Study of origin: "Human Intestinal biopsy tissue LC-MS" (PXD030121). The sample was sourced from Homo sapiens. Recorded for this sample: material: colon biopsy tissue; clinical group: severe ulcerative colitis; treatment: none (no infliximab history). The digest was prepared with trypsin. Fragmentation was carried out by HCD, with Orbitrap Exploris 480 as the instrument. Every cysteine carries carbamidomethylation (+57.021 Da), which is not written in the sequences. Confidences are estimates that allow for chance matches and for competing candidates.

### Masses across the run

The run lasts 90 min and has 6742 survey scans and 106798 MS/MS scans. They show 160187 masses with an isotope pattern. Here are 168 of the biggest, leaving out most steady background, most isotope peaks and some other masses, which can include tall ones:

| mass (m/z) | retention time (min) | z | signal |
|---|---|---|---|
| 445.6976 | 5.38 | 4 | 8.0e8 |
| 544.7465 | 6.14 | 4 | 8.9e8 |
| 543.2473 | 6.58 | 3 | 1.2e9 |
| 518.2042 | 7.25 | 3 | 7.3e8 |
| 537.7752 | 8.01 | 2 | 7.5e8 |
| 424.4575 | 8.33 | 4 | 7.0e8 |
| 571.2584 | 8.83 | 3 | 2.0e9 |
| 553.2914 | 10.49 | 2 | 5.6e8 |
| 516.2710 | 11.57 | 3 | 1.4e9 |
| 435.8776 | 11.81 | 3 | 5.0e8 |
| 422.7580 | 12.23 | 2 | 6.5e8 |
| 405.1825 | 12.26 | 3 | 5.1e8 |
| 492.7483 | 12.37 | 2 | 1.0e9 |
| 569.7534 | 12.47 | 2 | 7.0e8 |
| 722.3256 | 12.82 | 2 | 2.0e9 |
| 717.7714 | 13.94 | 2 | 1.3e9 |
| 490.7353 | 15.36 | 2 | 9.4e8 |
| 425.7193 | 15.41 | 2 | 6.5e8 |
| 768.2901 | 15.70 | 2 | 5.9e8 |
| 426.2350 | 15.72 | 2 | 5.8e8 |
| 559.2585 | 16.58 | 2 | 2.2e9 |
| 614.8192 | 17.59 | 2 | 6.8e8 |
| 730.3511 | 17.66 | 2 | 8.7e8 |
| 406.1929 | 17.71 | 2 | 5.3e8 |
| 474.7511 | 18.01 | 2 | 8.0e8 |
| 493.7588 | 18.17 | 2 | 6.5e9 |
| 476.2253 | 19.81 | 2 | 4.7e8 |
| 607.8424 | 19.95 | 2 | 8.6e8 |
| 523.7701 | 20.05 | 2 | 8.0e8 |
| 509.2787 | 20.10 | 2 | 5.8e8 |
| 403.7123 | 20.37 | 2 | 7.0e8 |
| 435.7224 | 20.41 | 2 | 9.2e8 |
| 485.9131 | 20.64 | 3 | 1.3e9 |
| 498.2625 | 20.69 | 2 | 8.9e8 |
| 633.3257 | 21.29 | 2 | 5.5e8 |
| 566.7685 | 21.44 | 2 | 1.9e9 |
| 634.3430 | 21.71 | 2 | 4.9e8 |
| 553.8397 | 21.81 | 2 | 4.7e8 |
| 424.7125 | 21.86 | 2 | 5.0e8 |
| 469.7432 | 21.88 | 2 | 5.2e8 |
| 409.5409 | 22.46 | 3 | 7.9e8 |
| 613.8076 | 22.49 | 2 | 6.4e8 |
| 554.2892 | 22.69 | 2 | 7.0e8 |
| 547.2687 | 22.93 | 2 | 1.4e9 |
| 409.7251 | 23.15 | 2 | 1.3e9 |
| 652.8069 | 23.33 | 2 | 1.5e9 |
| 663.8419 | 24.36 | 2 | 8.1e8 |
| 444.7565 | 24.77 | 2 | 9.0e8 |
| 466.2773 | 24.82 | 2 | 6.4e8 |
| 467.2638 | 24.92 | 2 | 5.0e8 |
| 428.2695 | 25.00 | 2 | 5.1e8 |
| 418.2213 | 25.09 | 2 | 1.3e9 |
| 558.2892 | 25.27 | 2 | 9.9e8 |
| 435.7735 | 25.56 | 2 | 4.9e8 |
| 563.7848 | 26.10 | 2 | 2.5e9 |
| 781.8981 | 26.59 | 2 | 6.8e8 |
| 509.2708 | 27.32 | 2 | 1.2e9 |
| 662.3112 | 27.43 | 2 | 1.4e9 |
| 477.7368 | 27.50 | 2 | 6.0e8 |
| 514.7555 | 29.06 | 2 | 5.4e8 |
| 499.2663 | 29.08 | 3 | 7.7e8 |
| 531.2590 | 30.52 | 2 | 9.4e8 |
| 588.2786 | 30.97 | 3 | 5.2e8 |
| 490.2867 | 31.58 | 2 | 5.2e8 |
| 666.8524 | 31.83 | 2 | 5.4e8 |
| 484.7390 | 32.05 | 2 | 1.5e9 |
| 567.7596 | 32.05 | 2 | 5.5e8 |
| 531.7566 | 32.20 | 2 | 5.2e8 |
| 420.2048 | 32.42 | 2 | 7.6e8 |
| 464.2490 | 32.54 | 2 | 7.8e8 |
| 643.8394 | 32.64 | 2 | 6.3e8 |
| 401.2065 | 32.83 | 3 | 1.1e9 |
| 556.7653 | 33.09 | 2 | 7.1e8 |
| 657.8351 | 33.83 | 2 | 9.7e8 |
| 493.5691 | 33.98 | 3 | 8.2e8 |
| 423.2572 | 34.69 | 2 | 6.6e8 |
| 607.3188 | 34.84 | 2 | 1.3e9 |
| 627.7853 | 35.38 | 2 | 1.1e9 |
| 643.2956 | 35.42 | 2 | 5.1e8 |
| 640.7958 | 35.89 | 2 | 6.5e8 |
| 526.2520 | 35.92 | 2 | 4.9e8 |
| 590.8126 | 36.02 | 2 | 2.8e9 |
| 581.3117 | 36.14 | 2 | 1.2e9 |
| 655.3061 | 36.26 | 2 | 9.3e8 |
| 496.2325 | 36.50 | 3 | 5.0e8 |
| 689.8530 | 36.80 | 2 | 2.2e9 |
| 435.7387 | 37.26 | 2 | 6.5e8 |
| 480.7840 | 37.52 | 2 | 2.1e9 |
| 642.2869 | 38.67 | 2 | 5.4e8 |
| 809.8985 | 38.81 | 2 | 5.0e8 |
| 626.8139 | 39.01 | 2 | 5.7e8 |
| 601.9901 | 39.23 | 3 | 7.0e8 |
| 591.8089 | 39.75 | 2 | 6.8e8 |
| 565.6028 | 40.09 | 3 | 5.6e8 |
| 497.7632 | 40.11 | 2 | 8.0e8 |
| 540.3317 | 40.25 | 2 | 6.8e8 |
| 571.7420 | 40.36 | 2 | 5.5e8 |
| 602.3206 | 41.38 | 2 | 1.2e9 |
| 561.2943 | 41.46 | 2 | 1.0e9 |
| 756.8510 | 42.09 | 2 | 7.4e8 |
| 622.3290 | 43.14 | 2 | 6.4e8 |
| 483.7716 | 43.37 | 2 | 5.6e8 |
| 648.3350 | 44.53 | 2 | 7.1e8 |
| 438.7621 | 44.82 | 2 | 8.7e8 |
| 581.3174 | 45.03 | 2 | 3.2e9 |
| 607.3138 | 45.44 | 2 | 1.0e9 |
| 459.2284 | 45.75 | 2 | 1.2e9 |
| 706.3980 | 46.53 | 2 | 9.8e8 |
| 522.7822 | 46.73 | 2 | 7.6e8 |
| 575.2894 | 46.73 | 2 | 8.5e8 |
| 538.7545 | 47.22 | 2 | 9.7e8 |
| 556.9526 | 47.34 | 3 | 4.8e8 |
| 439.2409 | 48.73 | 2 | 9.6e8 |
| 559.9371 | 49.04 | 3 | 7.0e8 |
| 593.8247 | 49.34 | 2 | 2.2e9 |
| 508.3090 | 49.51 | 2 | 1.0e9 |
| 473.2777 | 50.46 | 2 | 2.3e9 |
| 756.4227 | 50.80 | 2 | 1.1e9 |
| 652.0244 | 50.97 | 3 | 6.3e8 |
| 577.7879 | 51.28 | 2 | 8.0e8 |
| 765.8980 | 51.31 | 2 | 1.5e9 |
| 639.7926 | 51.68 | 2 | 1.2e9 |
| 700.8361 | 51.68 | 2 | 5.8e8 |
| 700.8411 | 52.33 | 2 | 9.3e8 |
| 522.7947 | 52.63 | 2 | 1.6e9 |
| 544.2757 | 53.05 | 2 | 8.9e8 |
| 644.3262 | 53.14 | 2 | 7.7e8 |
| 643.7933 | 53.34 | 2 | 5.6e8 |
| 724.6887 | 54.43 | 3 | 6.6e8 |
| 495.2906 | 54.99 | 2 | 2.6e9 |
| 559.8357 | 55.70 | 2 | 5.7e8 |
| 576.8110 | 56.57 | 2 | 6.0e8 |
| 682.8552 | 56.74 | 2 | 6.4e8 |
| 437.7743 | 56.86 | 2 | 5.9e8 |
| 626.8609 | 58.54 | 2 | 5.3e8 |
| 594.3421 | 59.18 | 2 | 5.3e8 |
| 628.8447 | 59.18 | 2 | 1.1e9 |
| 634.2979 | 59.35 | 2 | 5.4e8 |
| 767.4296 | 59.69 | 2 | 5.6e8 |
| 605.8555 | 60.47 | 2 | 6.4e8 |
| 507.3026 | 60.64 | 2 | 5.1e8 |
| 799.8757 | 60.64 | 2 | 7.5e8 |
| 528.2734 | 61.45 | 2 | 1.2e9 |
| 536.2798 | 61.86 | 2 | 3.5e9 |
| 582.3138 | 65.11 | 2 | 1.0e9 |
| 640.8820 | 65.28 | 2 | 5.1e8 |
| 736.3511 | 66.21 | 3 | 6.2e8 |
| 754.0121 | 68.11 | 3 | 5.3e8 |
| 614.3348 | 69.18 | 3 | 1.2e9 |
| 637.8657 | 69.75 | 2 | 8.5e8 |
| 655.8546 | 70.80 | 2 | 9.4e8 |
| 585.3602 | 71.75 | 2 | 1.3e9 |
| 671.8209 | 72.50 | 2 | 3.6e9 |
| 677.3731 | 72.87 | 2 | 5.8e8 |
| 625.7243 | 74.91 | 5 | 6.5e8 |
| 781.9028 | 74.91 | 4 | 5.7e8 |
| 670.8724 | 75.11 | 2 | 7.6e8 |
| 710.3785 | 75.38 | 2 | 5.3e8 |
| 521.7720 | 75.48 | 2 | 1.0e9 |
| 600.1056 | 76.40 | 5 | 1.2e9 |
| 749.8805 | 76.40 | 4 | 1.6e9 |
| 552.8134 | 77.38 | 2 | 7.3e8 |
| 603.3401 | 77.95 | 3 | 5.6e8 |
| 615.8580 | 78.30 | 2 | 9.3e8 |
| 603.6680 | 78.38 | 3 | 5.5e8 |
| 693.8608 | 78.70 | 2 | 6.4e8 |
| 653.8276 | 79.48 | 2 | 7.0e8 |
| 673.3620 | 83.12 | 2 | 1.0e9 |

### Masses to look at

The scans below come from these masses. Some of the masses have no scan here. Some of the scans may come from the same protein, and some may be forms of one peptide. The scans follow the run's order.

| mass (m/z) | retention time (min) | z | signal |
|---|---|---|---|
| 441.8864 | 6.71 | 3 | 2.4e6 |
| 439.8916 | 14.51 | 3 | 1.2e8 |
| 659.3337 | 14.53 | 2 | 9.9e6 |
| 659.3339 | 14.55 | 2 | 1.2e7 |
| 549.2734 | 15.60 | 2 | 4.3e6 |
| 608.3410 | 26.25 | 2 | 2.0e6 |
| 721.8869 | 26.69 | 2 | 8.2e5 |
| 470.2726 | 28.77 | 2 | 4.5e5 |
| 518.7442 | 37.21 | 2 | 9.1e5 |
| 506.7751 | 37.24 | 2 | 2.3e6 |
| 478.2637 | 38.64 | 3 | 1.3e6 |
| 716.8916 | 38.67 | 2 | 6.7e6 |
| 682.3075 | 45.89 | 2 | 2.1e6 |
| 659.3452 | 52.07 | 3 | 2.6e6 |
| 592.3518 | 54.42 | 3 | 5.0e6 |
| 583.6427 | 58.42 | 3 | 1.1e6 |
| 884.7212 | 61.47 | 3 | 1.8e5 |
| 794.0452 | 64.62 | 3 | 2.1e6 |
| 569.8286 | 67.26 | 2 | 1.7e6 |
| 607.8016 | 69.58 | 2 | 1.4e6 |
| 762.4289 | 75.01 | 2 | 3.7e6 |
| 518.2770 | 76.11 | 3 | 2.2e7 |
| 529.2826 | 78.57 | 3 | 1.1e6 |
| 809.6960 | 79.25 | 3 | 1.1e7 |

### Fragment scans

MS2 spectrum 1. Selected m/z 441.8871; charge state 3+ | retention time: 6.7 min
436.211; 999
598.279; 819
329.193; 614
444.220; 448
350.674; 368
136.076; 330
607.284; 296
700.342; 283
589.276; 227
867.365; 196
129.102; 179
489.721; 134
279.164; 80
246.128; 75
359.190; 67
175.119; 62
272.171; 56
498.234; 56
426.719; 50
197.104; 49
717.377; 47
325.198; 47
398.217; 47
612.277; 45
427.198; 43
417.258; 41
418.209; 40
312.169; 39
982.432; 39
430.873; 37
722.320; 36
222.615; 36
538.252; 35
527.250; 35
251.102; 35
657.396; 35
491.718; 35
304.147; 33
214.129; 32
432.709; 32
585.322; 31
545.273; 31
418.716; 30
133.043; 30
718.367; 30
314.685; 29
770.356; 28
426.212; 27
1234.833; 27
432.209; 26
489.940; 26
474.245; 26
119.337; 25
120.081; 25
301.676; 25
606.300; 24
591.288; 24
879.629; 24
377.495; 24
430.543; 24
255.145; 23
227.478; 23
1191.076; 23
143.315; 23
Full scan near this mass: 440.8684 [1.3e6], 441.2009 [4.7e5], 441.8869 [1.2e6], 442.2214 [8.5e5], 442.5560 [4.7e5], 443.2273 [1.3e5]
Peptide: KGRPYDYN(+0.98)GPR
Est. probability: 99%
Also possible: none in contention
Annotation:
  136.08 imm Y
  175.12 y1
  214.13 internal-GR
  222.62 y4 2+
  255.15 y2-NH3
  272.17 y2
  301.68 b5 2+
  304.15 y5 2+
  312.17 y3-NH3
  325.20 b3-NH3
  329.19 y3
  350.67 b6-NH3 2+
  359.19 b6 2+
  426.21 y4-H2O
  427.20 y4-NH3
  432.21 b7-NH3 2+
  436.21 prec-NH3 3+
  444.22 y4
  474.25 internal-GRPY
  489.72 b8-NH3 2+
  491.72 y8 2+
  498.23 b8 2+
  585.32 b5-NH3
  589.28 y10-H2O 2+
  598.28 y10 2+
  607.28 y5
  700.34 b6-NH3
  717.38 b6
  722.32 y6
  867.37 y7-H2O
  982.43 y8

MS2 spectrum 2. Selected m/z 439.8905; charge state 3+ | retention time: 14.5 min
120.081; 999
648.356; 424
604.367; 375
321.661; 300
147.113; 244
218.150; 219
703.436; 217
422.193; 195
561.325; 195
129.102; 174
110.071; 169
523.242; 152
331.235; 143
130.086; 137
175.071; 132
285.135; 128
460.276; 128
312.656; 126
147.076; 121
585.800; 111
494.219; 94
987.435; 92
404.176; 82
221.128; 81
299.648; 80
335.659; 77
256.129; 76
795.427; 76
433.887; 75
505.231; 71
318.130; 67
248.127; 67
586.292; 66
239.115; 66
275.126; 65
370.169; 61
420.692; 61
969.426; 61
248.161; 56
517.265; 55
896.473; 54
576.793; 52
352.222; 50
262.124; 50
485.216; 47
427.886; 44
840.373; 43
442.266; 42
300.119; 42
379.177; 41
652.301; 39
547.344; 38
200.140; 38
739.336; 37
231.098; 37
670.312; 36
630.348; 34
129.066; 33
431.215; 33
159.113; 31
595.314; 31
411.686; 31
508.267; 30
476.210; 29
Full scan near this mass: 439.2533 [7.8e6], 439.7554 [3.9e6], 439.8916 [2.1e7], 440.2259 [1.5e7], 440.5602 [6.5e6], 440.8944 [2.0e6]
Peptide: FHHTFSTEIAK
Est. probability: 99%
Also possible: none in contention
Annotation:
  110.07 imm H
  120.08 imm F
  129.10 y1-H2O
  130.09 y1-NH3
  147.11 y1
  200.14 y2-H2O
  218.15 y2
  231.10 internal-TE
  239.12 internal-HT
  262.12 b4 2+
  275.13 internal-HH
  285.14 b2
  300.12 internal-STE-H2O
  318.13 internal-STE
  331.24 y3
  335.66 b5 2+
  370.17 b6-H2O 2+
  379.18 b6 2+
  420.69 b7-H2O 2+
  422.19 b3
  431.22 internal-STEI
  433.89 prec-H2O 3+
  442.27 y4-H2O
  460.28 y4
  485.22 b8-H2O 2+
  494.22 b8 2+
  505.23 b4-H2O
  508.27 y9-H2O 2+
  517.27 y9 2+
  523.24 b4
  561.33 y5
  576.79 y10-H2O 2+
  585.80 y10 2+
  630.35 y6-H2O
  648.36 y6
  652.30 b5-H2O
  670.31 b5
  739.34 b6-H2O
  795.43 y7
  840.37 b7-H2O
  896.47 y8
  969.43 b8-H2O
  987.44 b8

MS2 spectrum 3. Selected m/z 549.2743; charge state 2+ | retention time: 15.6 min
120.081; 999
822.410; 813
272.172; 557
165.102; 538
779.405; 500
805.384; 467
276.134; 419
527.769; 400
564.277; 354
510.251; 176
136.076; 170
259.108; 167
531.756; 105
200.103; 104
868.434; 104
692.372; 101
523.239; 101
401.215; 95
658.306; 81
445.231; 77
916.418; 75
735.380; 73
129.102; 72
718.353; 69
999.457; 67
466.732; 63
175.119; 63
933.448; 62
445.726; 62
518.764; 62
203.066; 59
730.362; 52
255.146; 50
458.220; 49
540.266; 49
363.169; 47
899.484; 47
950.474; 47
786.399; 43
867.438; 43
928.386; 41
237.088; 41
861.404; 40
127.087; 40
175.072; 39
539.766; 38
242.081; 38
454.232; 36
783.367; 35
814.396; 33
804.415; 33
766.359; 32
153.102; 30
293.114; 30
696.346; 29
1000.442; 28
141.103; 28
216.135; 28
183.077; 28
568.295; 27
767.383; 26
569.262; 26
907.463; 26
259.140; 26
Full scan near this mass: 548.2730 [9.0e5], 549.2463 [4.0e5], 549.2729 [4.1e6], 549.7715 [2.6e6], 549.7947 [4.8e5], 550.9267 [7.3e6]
Peptide: FQSK(+43.01)YEPR
Est. probability: 90%
Also possible: none in contention
Annotation:
  120.08 imm F
  136.08 imm Y
  175.12 y1
  255.15 y2-NH3
  259.11 b2-NH3
  259.14 internal-SK(+43.01)
  272.17 y2
  276.13 b2
  293.11 internal-YE
  363.17 b3
  401.22 y3
  466.73 y7-H2O 2+
  540.27 prec-H2O 2+
  564.28 y4
  718.35 y5-NH3
  735.38 y5
  805.38 y6-NH3
  822.41 y6
  933.45 y7-NH3
  950.47 y7

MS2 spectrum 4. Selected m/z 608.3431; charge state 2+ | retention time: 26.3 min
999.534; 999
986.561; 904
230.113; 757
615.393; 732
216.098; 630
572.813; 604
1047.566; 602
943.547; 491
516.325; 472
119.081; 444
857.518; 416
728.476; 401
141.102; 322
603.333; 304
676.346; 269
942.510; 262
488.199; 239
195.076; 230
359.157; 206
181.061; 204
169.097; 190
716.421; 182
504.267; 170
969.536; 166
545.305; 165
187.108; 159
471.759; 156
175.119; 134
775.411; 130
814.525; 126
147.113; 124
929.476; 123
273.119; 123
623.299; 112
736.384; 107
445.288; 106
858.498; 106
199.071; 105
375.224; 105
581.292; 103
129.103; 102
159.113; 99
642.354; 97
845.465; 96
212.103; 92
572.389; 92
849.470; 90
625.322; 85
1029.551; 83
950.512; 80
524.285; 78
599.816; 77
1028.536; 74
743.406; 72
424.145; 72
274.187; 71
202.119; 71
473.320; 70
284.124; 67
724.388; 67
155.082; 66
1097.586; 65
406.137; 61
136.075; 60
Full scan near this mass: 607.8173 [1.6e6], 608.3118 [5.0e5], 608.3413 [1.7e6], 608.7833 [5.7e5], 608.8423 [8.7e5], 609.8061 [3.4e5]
Peptide: TQEEIVAK(+43.01)VR
Est. probability: 90%
Also possible: none in contention
Annotation:
  175.12 y1
  202.12 a2
  212.10 b2-H2O
  230.11 b2
  274.19 y2
  359.16 b3
  445.29 y3
  488.20 b4
  516.33 y4
  615.39 y5
  728.48 y6
  857.52 y7
  969.54 y8-NH3
  986.56 y8
  1097.59 y9-NH3

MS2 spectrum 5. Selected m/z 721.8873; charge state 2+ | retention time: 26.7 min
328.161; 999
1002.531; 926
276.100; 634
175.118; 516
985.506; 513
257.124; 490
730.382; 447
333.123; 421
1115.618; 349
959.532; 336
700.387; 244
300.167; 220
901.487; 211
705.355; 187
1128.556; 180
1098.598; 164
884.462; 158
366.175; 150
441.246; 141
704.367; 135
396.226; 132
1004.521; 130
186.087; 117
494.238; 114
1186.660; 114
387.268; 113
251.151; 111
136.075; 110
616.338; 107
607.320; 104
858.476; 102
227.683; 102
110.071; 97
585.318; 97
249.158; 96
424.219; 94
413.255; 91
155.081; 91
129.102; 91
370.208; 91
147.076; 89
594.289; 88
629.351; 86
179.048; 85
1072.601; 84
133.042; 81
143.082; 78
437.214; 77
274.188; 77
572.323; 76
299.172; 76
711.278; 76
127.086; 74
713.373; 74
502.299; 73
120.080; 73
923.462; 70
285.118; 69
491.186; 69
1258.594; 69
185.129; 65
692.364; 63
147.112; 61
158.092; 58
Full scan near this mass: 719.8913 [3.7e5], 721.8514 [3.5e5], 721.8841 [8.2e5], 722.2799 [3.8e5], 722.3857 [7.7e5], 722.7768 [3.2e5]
Peptide: AANAITK(+43.01)NNDLVR
Est. probability: 90%
Also possible: none in contention
Annotation:
  143.08 b2
  158.09 y1-NH3
  175.12 y1
  185.13 internal-AI
  186.09 internal-AN
  257.12 b3
  274.19 y2
  299.17 internal-NAI
  300.17 a4
  328.16 b4
  370.21 internal-ANAI
  387.27 y3
  424.22 b5-NH3
  441.25 b5
  502.30 y4
  585.32 y10-NH3 2+
  616.34 y5
  713.37 prec-NH3 2+
  730.38 y6
  884.46 y7-NH3
  901.49 y7
  923.46 b9-H2O
  985.51 y8-NH3
  1002.53 y8
  1098.60 y9-NH3
  1115.62 y9
  1186.66 y10

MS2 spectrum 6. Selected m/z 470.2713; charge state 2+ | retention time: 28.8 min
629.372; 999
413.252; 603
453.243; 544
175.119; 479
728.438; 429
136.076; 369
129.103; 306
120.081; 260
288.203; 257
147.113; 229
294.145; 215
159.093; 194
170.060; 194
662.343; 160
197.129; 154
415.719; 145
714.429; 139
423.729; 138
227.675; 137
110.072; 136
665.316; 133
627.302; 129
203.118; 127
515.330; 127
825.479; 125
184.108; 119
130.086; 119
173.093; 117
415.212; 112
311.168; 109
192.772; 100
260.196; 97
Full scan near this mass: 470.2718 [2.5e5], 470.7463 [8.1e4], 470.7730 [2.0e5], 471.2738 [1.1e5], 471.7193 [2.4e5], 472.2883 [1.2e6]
Peptide: NPVNNLIR
Est. probability: 99%
Also possible: none in contention
Annotation:
  175.12 y1
  184.11 a2
  197.13 internal-PV
  288.20 y2
  294.15 b3-NH3
  311.17 b3
  413.25 y7 2+
  515.33 y4
  629.37 y5
  728.44 y6

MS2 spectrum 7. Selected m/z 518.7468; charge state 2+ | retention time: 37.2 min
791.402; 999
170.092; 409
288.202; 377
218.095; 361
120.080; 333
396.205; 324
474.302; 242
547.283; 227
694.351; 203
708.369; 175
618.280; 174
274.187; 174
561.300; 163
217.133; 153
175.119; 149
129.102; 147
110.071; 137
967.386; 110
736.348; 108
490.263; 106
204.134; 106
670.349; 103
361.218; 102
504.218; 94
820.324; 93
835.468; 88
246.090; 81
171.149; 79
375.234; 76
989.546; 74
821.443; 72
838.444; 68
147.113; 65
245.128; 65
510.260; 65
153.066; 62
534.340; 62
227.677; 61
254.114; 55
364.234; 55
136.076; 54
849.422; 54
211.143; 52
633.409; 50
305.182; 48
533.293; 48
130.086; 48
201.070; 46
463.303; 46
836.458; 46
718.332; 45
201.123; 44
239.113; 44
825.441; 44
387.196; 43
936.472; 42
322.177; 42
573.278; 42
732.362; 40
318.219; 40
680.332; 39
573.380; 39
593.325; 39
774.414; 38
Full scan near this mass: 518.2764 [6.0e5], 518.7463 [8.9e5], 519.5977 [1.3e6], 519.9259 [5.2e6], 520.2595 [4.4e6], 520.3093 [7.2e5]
Peptide: MNPGFDLSR
Est. probability: 95%
Also possible: none in contention
Annotation:
  120.08 imm F
  175.12 y1
  218.10 a2
  245.13 y2-NH3
  246.09 b2
  375.23 y3
  387.20 y7-H2O 2+
  396.21 y7 2+
  490.26 y4
  694.35 y6
  791.40 y7
Apparently also in the isolation window: LLHVAVSDVNDDVR, 3+, precursor 517.94. Ions: y2 274.19, b3 364.23, b4 463.30, b5 534.34, y5 618.28, b6 633.41, b8 835.47

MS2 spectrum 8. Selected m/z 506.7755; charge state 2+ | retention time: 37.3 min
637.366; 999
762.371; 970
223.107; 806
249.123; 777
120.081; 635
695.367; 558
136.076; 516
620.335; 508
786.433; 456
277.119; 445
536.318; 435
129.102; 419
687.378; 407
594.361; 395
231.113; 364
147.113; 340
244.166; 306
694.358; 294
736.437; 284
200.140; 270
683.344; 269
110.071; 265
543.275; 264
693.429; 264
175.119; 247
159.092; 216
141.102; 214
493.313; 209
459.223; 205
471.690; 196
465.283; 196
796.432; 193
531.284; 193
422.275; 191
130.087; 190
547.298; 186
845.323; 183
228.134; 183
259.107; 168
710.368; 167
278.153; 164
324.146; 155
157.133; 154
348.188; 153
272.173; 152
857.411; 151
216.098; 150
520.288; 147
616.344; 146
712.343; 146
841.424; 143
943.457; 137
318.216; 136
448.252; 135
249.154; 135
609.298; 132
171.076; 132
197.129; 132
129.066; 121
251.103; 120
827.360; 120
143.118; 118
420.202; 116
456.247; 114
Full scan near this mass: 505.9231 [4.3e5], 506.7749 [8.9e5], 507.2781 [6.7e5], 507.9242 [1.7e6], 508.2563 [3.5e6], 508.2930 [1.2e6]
Peptide: EFVTAFK(+43.01)K
Est. probability: 90%
Also possible: none in contention
Annotation:
  120.08 imm F
  129.10 y1-H2O
  130.09 y1-NH3
  147.11 y1
  249.12 a2
  259.11 b2-H2O
  277.12 b2
  318.22 y2
  448.25 y3-NH3
  459.22 b4-H2O
  465.28 y3
  536.32 y4
  620.34 y5-NH3
  637.37 y5
  736.44 y6

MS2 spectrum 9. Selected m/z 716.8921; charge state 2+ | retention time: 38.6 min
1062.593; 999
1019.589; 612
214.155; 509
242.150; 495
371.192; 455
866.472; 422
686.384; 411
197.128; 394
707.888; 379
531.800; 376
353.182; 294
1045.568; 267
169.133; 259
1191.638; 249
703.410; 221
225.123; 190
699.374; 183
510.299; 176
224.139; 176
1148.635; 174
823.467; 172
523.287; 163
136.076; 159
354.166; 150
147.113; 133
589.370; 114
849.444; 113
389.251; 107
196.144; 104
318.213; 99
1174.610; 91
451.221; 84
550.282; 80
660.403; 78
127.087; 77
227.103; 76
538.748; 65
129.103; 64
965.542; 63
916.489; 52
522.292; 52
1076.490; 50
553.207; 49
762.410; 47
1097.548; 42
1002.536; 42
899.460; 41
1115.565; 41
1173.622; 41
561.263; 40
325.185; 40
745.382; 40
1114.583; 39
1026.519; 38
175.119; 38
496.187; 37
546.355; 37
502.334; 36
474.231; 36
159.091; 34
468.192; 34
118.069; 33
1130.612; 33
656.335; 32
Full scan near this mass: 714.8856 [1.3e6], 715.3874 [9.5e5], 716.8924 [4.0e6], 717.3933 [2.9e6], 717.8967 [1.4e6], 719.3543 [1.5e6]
Peptide: QLEPVYNSLAK(+43.01)K
Est. probability: 90%
Also possible: none in contention
Annotation:
  129.10 y1-H2O
  136.08 imm Y
  147.11 y1
  169.13 internal-PV-CO
  197.13 internal-PV
  214.16 a2
  224.14 b2-H2O
  225.12 b2-NH3
  227.10 internal-EP
  242.15 b2
  318.21 y2
  353.18 b3-H2O
  354.17 b3-NH3
  371.19 b3
  389.25 y3
  451.22 b4-NH3
  474.23 internal-PVYN
  502.33 y4
  523.29 y9-NH3 2+
  531.80 y9 2+
  550.28 b5-NH3
  561.26 internal-PVYNS
  589.37 y5
  686.38 y6-NH3
  703.41 y6
  707.89 prec-H2O 2+
  849.44 y7-NH3
  866.47 y7
  965.54 y8
  1026.52 b9-H2O
  1045.57 y9-NH3
  1062.59 y9
  1115.57 b10
  1173.62 y10-H2O
  1174.61 y10-NH3
  1191.64 y10

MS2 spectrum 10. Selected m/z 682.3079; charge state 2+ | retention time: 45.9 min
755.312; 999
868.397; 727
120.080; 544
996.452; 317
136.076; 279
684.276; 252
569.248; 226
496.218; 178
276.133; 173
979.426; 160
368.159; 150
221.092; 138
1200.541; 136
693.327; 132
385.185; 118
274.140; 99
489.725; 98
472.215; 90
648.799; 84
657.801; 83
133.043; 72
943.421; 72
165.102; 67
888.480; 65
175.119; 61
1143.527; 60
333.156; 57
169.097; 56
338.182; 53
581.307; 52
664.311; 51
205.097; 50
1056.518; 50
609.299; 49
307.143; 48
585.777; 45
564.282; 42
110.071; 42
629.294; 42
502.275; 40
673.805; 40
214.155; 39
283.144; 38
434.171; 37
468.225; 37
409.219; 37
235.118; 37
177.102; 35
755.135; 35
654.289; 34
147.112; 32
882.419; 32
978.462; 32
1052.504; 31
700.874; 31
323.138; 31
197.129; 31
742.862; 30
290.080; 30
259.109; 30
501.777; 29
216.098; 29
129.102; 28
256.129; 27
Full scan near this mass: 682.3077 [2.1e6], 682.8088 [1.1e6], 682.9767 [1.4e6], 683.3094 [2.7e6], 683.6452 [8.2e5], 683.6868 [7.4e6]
Peptide: YGFQIADCAYR
Est. probability: 99%
Also possible: none in contention
Annotation:
  120.08 imm F
  133.04 imm C(cam)
  136.08 imm Y
  175.12 y1
  177.10 internal-GF-CO
  205.10 internal-GF
  221.09 b2
  276.13 internal-FQ
  333.16 internal-GFQ
  338.18 y2
  368.16 b3
  409.22 y3
  468.23 a4
  489.73 y8-H2O 2+
  496.22 b4
  569.25 y4
  581.31 a5
  609.30 b5
  684.28 y5
  755.31 y6
  868.40 y7
  979.43 y8-NH3
  996.45 y8
  1143.53 y9
  1200.54 y10

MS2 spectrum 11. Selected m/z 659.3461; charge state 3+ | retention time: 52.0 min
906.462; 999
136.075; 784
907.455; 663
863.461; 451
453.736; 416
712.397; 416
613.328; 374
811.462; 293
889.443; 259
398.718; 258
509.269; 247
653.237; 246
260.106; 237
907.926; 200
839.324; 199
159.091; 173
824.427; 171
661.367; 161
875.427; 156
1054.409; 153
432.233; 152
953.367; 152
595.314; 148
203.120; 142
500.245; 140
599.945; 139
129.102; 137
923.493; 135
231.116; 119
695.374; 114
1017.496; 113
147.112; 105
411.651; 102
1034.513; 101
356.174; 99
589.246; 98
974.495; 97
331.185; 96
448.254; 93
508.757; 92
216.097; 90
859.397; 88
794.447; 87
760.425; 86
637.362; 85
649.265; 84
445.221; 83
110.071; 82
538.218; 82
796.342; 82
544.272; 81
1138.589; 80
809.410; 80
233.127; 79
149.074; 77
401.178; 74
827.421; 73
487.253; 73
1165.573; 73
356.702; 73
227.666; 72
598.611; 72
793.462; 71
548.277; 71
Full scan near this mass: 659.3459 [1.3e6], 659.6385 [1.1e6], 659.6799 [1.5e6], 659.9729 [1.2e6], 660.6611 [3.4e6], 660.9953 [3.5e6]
Peptide: VSQGQLVVMQPEK(+43.01)FQSK
Est. probability: 90%
Also possible: none in contention
Annotation:
  129.10 y1-H2O
  147.11 y1
  401.18 internal-SQGQ
  445.22 y7-NH3 2+
  453.74 y7 2+
  500.25 b5
  508.76 y8-H2O 2+
  509.27 y4
  595.31 b6-H2O
  613.33 b6
  695.37 b7-NH3
  712.40 b7
  809.41 y6
  811.46 b8
  889.44 y7-NH3
  906.46 y7
  1017.50 y8-NH3
  1034.51 y8
  1165.57 y9

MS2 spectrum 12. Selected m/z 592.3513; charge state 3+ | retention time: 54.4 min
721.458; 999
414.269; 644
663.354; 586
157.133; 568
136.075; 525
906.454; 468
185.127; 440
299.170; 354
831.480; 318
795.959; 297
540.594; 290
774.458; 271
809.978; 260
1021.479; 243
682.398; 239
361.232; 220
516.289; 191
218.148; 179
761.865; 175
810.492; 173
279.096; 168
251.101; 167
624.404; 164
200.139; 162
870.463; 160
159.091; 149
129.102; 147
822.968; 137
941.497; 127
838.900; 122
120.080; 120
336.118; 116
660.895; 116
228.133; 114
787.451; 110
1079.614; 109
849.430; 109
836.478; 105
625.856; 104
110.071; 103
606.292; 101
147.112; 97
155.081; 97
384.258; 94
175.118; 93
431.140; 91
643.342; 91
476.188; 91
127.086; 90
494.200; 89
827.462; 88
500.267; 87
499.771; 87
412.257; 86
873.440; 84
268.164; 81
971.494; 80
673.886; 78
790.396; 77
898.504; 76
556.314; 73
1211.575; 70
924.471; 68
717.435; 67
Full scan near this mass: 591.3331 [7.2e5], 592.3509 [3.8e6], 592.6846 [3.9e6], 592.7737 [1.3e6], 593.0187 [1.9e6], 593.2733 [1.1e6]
Peptide: IANILK(+43.01)DKDPPIPVAK
Est. probability: 70%
Also possible: IANILKDK(+43.01)DPPIPVAK (20%)
Same sequence; the site is what is uncertain.
Annotation for the leading candidate:
  129.10 y1-H2O
  147.11 y1
  157.13 a2
  185.13 b2
  200.14 y2-H2O
  218.15 y2
  228.13 internal-NI
  268.16 internal-PVA
  299.17 b3
  361.23 y7 2+
  384.26 a4
  412.26 b4
  414.27 y4
  624.40 y6
  625.86 y11 2+
  673.89 y12-NH3 2+
  682.40 y12 2+
  721.46 y7
  787.45 y14-NH3 2+
  795.96 y14 2+
  822.97 y15-NH3 2+
  831.48 y15 2+
  836.48 y8
  1079.61 y10

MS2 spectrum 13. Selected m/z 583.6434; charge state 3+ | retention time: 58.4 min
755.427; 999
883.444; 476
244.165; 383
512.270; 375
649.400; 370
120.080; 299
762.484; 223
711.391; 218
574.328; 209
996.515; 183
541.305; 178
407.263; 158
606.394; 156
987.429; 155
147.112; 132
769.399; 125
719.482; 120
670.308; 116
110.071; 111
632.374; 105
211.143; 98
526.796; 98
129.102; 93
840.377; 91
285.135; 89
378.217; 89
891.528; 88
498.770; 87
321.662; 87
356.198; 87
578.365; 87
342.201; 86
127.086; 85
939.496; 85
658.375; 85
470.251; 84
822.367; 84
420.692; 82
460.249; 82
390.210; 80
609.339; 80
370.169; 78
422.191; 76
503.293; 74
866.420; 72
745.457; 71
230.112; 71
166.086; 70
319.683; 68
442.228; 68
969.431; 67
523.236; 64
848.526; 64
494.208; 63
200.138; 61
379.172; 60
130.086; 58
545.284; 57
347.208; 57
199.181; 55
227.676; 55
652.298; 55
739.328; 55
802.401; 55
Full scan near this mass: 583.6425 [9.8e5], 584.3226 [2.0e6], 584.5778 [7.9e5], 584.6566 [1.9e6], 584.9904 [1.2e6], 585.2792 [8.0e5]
Against scan 2, the neutral mass is about 431.26 Da heavier. Shared peaks include that scan's b2, b3, b4, b5, b6 2+, b8 and y1. Moved by the same mass: scan 2's y2 to 649.40 (y5 here), y3 to 762.48 (y6 here), y4 to 891.53 (y7 here).
Peptide: FHHTFSTEIAK(+43.01)FLK
Est. probability: 90%
Also possible: none in contention
Annotation:
  110.07 imm H
  120.08 imm F
  129.10 y1-H2O
  130.09 y1-NH3
  147.11 y1
  285.14 b2
  370.17 b6-H2O 2+
  379.17 b6 2+
  390.21 internal-AK(+43.01)F
  407.26 y3
  420.69 b7-H2O 2+
  422.19 b3
  503.29 internal-IAK(+43.01)F
  523.24 b4
  578.37 y4
  632.37 y5-NH3
  649.40 y5
  652.30 b5-H2O
  670.31 b5
  739.33 b6-H2O
  745.46 y6-NH3
  762.48 y6
  840.38 b7-H2O
  891.53 y7
  987.43 b8

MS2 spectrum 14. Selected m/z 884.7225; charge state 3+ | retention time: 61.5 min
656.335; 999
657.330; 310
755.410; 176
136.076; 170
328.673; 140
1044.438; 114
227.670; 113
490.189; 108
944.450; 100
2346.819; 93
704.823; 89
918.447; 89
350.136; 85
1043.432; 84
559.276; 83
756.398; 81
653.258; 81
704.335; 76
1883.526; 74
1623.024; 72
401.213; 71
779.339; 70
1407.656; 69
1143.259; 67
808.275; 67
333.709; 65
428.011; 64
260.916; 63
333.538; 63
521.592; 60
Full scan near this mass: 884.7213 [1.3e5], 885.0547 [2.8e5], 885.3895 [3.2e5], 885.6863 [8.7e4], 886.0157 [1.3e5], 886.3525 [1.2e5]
Peptide: YADIESSNYMAPYDNYVPSAPER
Est. probability: 90%
Also possible: none in contention
Annotation:
  136.08 imm Y
  328.67 y6 2+
  350.14 b3
  401.21 y3
  559.28 y5
  653.26 internal-PYDNY
  656.34 y6
  704.34 y12 2+
  755.41 y7
  1043.43 b9
  1407.66 y12

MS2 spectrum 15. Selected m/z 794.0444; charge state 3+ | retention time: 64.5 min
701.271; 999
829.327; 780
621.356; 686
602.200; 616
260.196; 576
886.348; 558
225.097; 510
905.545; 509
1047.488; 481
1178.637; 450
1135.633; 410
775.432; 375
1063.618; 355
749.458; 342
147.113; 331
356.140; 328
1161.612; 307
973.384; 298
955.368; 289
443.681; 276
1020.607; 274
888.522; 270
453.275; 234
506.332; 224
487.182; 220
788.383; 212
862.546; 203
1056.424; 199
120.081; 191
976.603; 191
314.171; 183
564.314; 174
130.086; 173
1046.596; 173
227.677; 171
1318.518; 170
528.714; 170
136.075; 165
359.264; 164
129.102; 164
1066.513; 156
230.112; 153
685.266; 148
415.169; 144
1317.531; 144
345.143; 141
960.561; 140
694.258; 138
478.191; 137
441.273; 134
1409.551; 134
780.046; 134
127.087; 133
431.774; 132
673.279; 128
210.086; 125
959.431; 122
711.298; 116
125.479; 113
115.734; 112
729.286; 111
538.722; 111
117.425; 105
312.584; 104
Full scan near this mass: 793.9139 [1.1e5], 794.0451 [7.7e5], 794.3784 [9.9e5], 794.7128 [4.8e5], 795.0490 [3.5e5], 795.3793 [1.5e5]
Peptide: SHMMDVQGSTQDSAIK(+43.01)DFVLK
Est. probability: 90%
Also possible: none in contention
Annotation:
  120.08 imm F
  129.10 y1-H2O
  130.09 y1-NH3
  147.11 y1
  225.10 b2
  230.11 internal-TQ
  260.20 y2
  356.14 b3
  359.26 y3
  415.17 b7 2+
  443.68 b8 2+
  453.28 y7 2+
  478.19 b9-H2O 2+
  487.18 b4
  506.33 y4
  528.71 b10-H2O 2+
  602.20 b5
  621.36 y5
  673.28 a6
  694.26 b13-NH3 2+
  701.27 b6
  729.29 b14-H2O 2+
  775.43 y6-NH3
  829.33 b7
  886.35 b8
  888.52 y7-NH3
  905.55 y7
  955.37 b9-H2O
  973.38 b9
  1046.60 y9-NH3
  1056.42 b10-H2O
  1063.62 y9
  1161.61 y10-NH3
  1178.64 y10
  1317.53 b12

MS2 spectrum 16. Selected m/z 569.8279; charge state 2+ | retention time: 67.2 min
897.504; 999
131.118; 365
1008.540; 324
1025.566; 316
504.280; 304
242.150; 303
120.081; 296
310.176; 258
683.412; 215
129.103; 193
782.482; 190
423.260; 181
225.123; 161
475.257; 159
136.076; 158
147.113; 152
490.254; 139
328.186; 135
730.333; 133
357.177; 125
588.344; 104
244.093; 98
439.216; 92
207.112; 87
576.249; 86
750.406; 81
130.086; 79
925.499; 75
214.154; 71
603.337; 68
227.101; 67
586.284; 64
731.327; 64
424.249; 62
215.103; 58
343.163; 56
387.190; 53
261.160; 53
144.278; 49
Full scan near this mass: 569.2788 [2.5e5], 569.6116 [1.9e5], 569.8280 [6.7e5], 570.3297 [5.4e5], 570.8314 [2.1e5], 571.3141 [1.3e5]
Peptide: IQDVLFLYK
Est. probability: 99%
Also possible: none in contention
Annotation:
  120.08 imm F
  129.10 y1-H2O
  130.09 y1-NH3
  136.08 imm Y
  147.11 y1
  214.15 a2
  215.10 internal-DV
  225.12 b2-NH3
  242.15 b2
  244.09 internal-QD
  261.16 internal-LF
  310.18 y2
  328.19 internal-DVL
  343.16 internal-QDV
  357.18 b3
  423.26 y3
  439.22 b4-NH3
  475.26 internal-DVLF
  504.28 y8-H2O 2+
  683.41 y5
  782.48 y6
  897.50 y7
  1008.54 y8-NH3
  1025.57 y8

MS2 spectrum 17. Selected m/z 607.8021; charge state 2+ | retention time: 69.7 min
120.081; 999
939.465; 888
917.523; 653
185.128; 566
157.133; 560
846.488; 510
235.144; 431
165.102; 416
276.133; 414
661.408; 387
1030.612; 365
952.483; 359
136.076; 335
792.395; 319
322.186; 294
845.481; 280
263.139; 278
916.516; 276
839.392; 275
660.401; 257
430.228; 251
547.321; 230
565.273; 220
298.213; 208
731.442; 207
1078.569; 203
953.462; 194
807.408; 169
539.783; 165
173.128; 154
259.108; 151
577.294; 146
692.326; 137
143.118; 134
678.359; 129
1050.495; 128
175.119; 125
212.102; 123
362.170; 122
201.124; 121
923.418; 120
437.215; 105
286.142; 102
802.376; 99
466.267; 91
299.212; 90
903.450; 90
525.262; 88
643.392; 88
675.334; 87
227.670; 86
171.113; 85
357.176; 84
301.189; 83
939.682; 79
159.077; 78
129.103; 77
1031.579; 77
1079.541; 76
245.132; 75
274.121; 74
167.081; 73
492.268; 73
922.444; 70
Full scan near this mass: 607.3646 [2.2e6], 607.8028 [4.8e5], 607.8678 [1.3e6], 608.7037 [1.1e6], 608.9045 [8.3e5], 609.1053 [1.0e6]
Peptide: FQFNLQDFR
Est. probability: 99%
Also possible: none in contention
Annotation:
  120.08 imm F
  175.12 y1
  259.11 b2-NH3
  276.13 b2
  322.19 y2
  357.18 internal-LQD
  437.22 y3
  525.26 y8-H2O 2+
  565.27 y4
  678.36 y5
  792.40 y6
  922.44 y7-NH3
  939.47 y7
  1050.50 y8-NH3
Apparently also in the isolation window: ALLANALTSALR, 2+, precursor 607.36. Ions: b2 185.13, b3 298.21, y5 547.32, y6 660.40, y7 731.44, y8 845.48, y9 916.52

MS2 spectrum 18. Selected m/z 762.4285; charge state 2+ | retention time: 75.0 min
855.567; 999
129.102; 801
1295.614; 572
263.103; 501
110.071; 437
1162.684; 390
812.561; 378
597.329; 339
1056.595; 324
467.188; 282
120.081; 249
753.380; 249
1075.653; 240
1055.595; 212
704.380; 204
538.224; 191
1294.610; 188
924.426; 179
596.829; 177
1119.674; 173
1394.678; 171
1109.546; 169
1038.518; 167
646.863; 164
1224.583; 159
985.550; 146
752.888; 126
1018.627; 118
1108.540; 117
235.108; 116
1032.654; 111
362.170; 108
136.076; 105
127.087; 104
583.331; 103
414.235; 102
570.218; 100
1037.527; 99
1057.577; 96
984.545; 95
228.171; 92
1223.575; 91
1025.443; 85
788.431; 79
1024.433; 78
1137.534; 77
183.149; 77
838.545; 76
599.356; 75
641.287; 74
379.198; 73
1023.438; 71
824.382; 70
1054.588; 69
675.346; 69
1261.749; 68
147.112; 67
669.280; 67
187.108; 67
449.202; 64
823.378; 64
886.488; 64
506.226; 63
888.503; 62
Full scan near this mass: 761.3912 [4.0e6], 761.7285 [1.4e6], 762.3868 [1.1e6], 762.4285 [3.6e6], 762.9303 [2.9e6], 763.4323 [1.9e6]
Peptide: FDVSGYPTIK(+43.01)ILK
Est. probability: 85%
Also possible: none of these (15%)
Annotation:
  120.08 imm F
  129.10 y1-H2O
  136.08 imm Y
  147.11 y1
  235.11 a2
  263.10 b2
  362.17 b3
  449.20 b4
  506.23 b5
  669.28 b6
  838.55 y7-NH3
  855.57 y7
  1018.63 y8
  1075.65 y9
  1162.68 y10
  1261.75 y11

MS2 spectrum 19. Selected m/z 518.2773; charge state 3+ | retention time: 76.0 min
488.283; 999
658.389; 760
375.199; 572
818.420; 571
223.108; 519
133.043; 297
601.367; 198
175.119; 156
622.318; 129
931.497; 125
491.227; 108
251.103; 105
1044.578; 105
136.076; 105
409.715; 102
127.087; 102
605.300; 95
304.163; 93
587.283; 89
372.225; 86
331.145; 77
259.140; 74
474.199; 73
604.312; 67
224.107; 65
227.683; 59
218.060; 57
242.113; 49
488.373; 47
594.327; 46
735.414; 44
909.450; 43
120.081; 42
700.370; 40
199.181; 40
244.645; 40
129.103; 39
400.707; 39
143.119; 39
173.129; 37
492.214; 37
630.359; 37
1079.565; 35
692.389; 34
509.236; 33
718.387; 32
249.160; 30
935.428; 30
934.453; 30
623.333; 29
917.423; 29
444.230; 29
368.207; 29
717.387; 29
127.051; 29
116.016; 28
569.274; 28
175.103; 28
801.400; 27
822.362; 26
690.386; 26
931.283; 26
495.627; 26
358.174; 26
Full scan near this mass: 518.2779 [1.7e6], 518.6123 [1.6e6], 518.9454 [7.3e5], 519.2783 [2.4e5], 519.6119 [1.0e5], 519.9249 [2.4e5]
Peptide: SYSK(+43.01)LLCGLLAER
Est. probability: 80%
Also possible: (+43.01)-SYSKLLCGLLAER (5%)
Same sequence; the site is what is uncertain.
Annotation for the leading candidate:
  133.04 imm C(cam)
  136.08 imm Y
  175.12 y1
  218.06 internal-CG
  223.11 a2
  244.65 y4 2+
  251.10 b2
  259.14 internal-SK(+43.01)
  304.16 y2
  331.15 internal-LCG
  358.17 y3-NH3
  368.21 b6 2+
  372.23 internal-SK(+43.01)L
  375.20 y3
  400.71 y7-H2O 2+
  409.72 y7 2+
  444.23 internal-LLCG
  488.28 y4
  491.23 b4-H2O
  492.21 b4-NH3
  509.24 b4
  594.33 a5
  601.37 y5
  604.31 b5-H2O
  605.30 b5-NH3
  622.32 b5
  658.39 y6
  717.39 b6-H2O
  801.40 y7-NH3
  818.42 y7
  931.50 y8
  934.45 b8-H2O
  935.43 b8-NH3
  1044.58 y9

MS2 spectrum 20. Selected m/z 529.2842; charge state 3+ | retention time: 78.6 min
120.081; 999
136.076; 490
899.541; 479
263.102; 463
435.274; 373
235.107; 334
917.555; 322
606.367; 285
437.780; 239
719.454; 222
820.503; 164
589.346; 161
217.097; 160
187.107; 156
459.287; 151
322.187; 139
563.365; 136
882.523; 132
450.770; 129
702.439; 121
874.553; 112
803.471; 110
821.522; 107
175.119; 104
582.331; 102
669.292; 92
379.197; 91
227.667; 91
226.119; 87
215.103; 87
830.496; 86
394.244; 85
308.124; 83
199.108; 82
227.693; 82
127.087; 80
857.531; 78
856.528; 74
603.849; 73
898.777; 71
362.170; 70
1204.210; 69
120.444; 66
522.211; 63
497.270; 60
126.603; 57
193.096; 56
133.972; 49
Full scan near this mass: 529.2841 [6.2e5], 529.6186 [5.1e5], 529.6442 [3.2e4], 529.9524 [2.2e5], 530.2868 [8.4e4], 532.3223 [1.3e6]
Peptide: FDVSGYPTLK(+43.01)IFR
Est. probability: 90%
Also possible: none in contention
Annotation:
  120.08 imm F
  136.08 imm Y
  175.12 y1
  187.11 internal-VS
  199.11 internal-PT
  215.10 internal-DV
  235.11 a2
  263.10 b2
  308.12 internal-SGY
  322.19 y2
  362.17 b3
  435.27 y3
  450.77 y7-NH3 2+
  459.29 y7 2+
  589.35 y4-NH3
  606.37 y4
  669.29 b6
  719.45 y5
  803.47 y6-NH3
  820.50 y6
  899.54 y7-H2O
  917.56 y7

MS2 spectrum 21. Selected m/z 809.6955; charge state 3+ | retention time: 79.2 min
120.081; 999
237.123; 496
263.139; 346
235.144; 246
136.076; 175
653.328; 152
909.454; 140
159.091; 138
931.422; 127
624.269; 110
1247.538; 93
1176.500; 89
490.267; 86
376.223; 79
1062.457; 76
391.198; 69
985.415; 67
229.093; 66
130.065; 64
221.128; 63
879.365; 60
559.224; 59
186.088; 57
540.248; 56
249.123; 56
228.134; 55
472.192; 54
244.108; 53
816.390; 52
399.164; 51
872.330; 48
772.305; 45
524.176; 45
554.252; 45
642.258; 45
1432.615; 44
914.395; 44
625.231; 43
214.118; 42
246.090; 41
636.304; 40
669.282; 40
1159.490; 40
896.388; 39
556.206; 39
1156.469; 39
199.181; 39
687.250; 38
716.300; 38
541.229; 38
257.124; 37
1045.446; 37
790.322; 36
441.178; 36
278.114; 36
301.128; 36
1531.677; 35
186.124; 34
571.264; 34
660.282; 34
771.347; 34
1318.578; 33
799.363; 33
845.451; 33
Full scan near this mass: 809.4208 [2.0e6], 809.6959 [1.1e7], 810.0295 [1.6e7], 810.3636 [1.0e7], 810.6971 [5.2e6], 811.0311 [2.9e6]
Peptide: VYINYYDMNAANVGWNNSTFA
Est. probability: 99%
Also possible: none in contention
Annotation:
  120.08 imm F
  136.08 imm Y
  159.09 imm W
  186.09 internal-NA
  186.12 internal-NV-CO
  214.12 internal-NV
  221.13 internal-TF-CO
  228.13 internal-IN
  229.09 internal-NN
  235.14 a2
  237.12 y2
  244.11 internal-GW
  246.09 internal-MN
  249.12 internal-TF
  257.12 internal-NAA
  263.14 b2
  278.11 internal-NY
  301.13 internal-WN
  376.22 b3
  391.20 internal-YIN
  441.18 internal-NYY
  472.19 internal-GWNN
  490.27 b4
  556.21 internal-NYYD
  636.30 b5-NH3
  653.33 b5
  799.36 b6-NH3
  816.39 b6
  879.37 y8-NH3
  896.39 y8
  914.40 b7-NH3
  931.42 b7
  1062.46 b8
  1176.50 b9
  1247.54 b10
  1318.58 b11
  1432.62 b12
  1531.68 b13

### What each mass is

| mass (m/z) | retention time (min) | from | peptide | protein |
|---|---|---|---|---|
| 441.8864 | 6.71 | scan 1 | KGRPYDYN(+0.98)GPR | PDIA4 |
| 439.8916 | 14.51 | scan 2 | FHHTFSTEIAK | PDIA4 |
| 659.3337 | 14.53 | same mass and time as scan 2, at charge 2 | FHHTFSTEIAK | PDIA4 |
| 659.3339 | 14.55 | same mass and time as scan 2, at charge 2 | FHHTFSTEIAK | PDIA4 |
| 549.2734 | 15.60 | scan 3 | FQSK(+43.01)YEPR | PDIA4 |
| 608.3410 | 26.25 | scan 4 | TQEEIVAK(+43.01)VR | PDIA4 |
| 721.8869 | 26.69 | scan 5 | AANAITK(+43.01)NNDLVR | TMOD3 |
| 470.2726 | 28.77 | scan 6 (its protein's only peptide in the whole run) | NPVNNLIR | NECTIN3 (rests on one peptide) |
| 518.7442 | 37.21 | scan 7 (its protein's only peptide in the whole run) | MNPGFDLSR | MAP4K3 (rests on one peptide) |
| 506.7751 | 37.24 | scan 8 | EFVTAFK(+43.01)K | PDIA4 |
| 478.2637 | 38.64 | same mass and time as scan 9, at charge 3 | QLEPVYNSLAK(+43.01)K | PDIA4 |
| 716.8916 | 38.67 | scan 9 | QLEPVYNSLAK(+43.01)K | PDIA4 |
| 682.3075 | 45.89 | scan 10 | YGFQIADCAYR | ISLR |
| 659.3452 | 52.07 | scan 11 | VSQGQLVVMQPEK(+43.01)FQSK | PDIA4 |
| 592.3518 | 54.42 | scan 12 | IANILK(+43.01)DKDPPIPVAK (site uncertain) | PDIA4 |
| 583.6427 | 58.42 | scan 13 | FHHTFSTEIAK(+43.01)FLK | PDIA4 |
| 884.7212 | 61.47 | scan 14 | YADIESSNYMAPYDNYVPSAPER | PDGFRB |
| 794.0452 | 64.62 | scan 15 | SHMMDVQGSTQDSAIK(+43.01)DFVLK | PDIA4 |
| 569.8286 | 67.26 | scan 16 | IQDVLFLYK | FAM234A |
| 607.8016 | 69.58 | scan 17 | FQFNLQDFR | PKN2 |
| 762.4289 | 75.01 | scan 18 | FDVSGYPTIK(+43.01)ILK | PDIA4 |
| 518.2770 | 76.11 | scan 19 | SYSK(+43.01)LLCGLLAER (site uncertain) | MIF |
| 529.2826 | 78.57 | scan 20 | FDVSGYPTLK(+43.01)IFR | PDIA4 |
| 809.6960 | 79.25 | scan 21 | VYINYYDMNAANVGWNNSTFA | MIF |

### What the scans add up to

- Scans 1, 2, 3, 4, 8, 9, 11, 12, 13, 15, 18 and 20: 12 peptides of Protein disulfide-isomerase A4 (PDIA4, P13667). These scans cover residues 104-119, 132-144, 156-165, 247-270, 336-391, 500-507 and 560-571 of its 645 residues.
- Scans 19 and 21: 2 peptides of Macrophage migration inhibitory factor (MIF, P14174). These scans cover residues 75-87 and 95-115 of its 115 residues.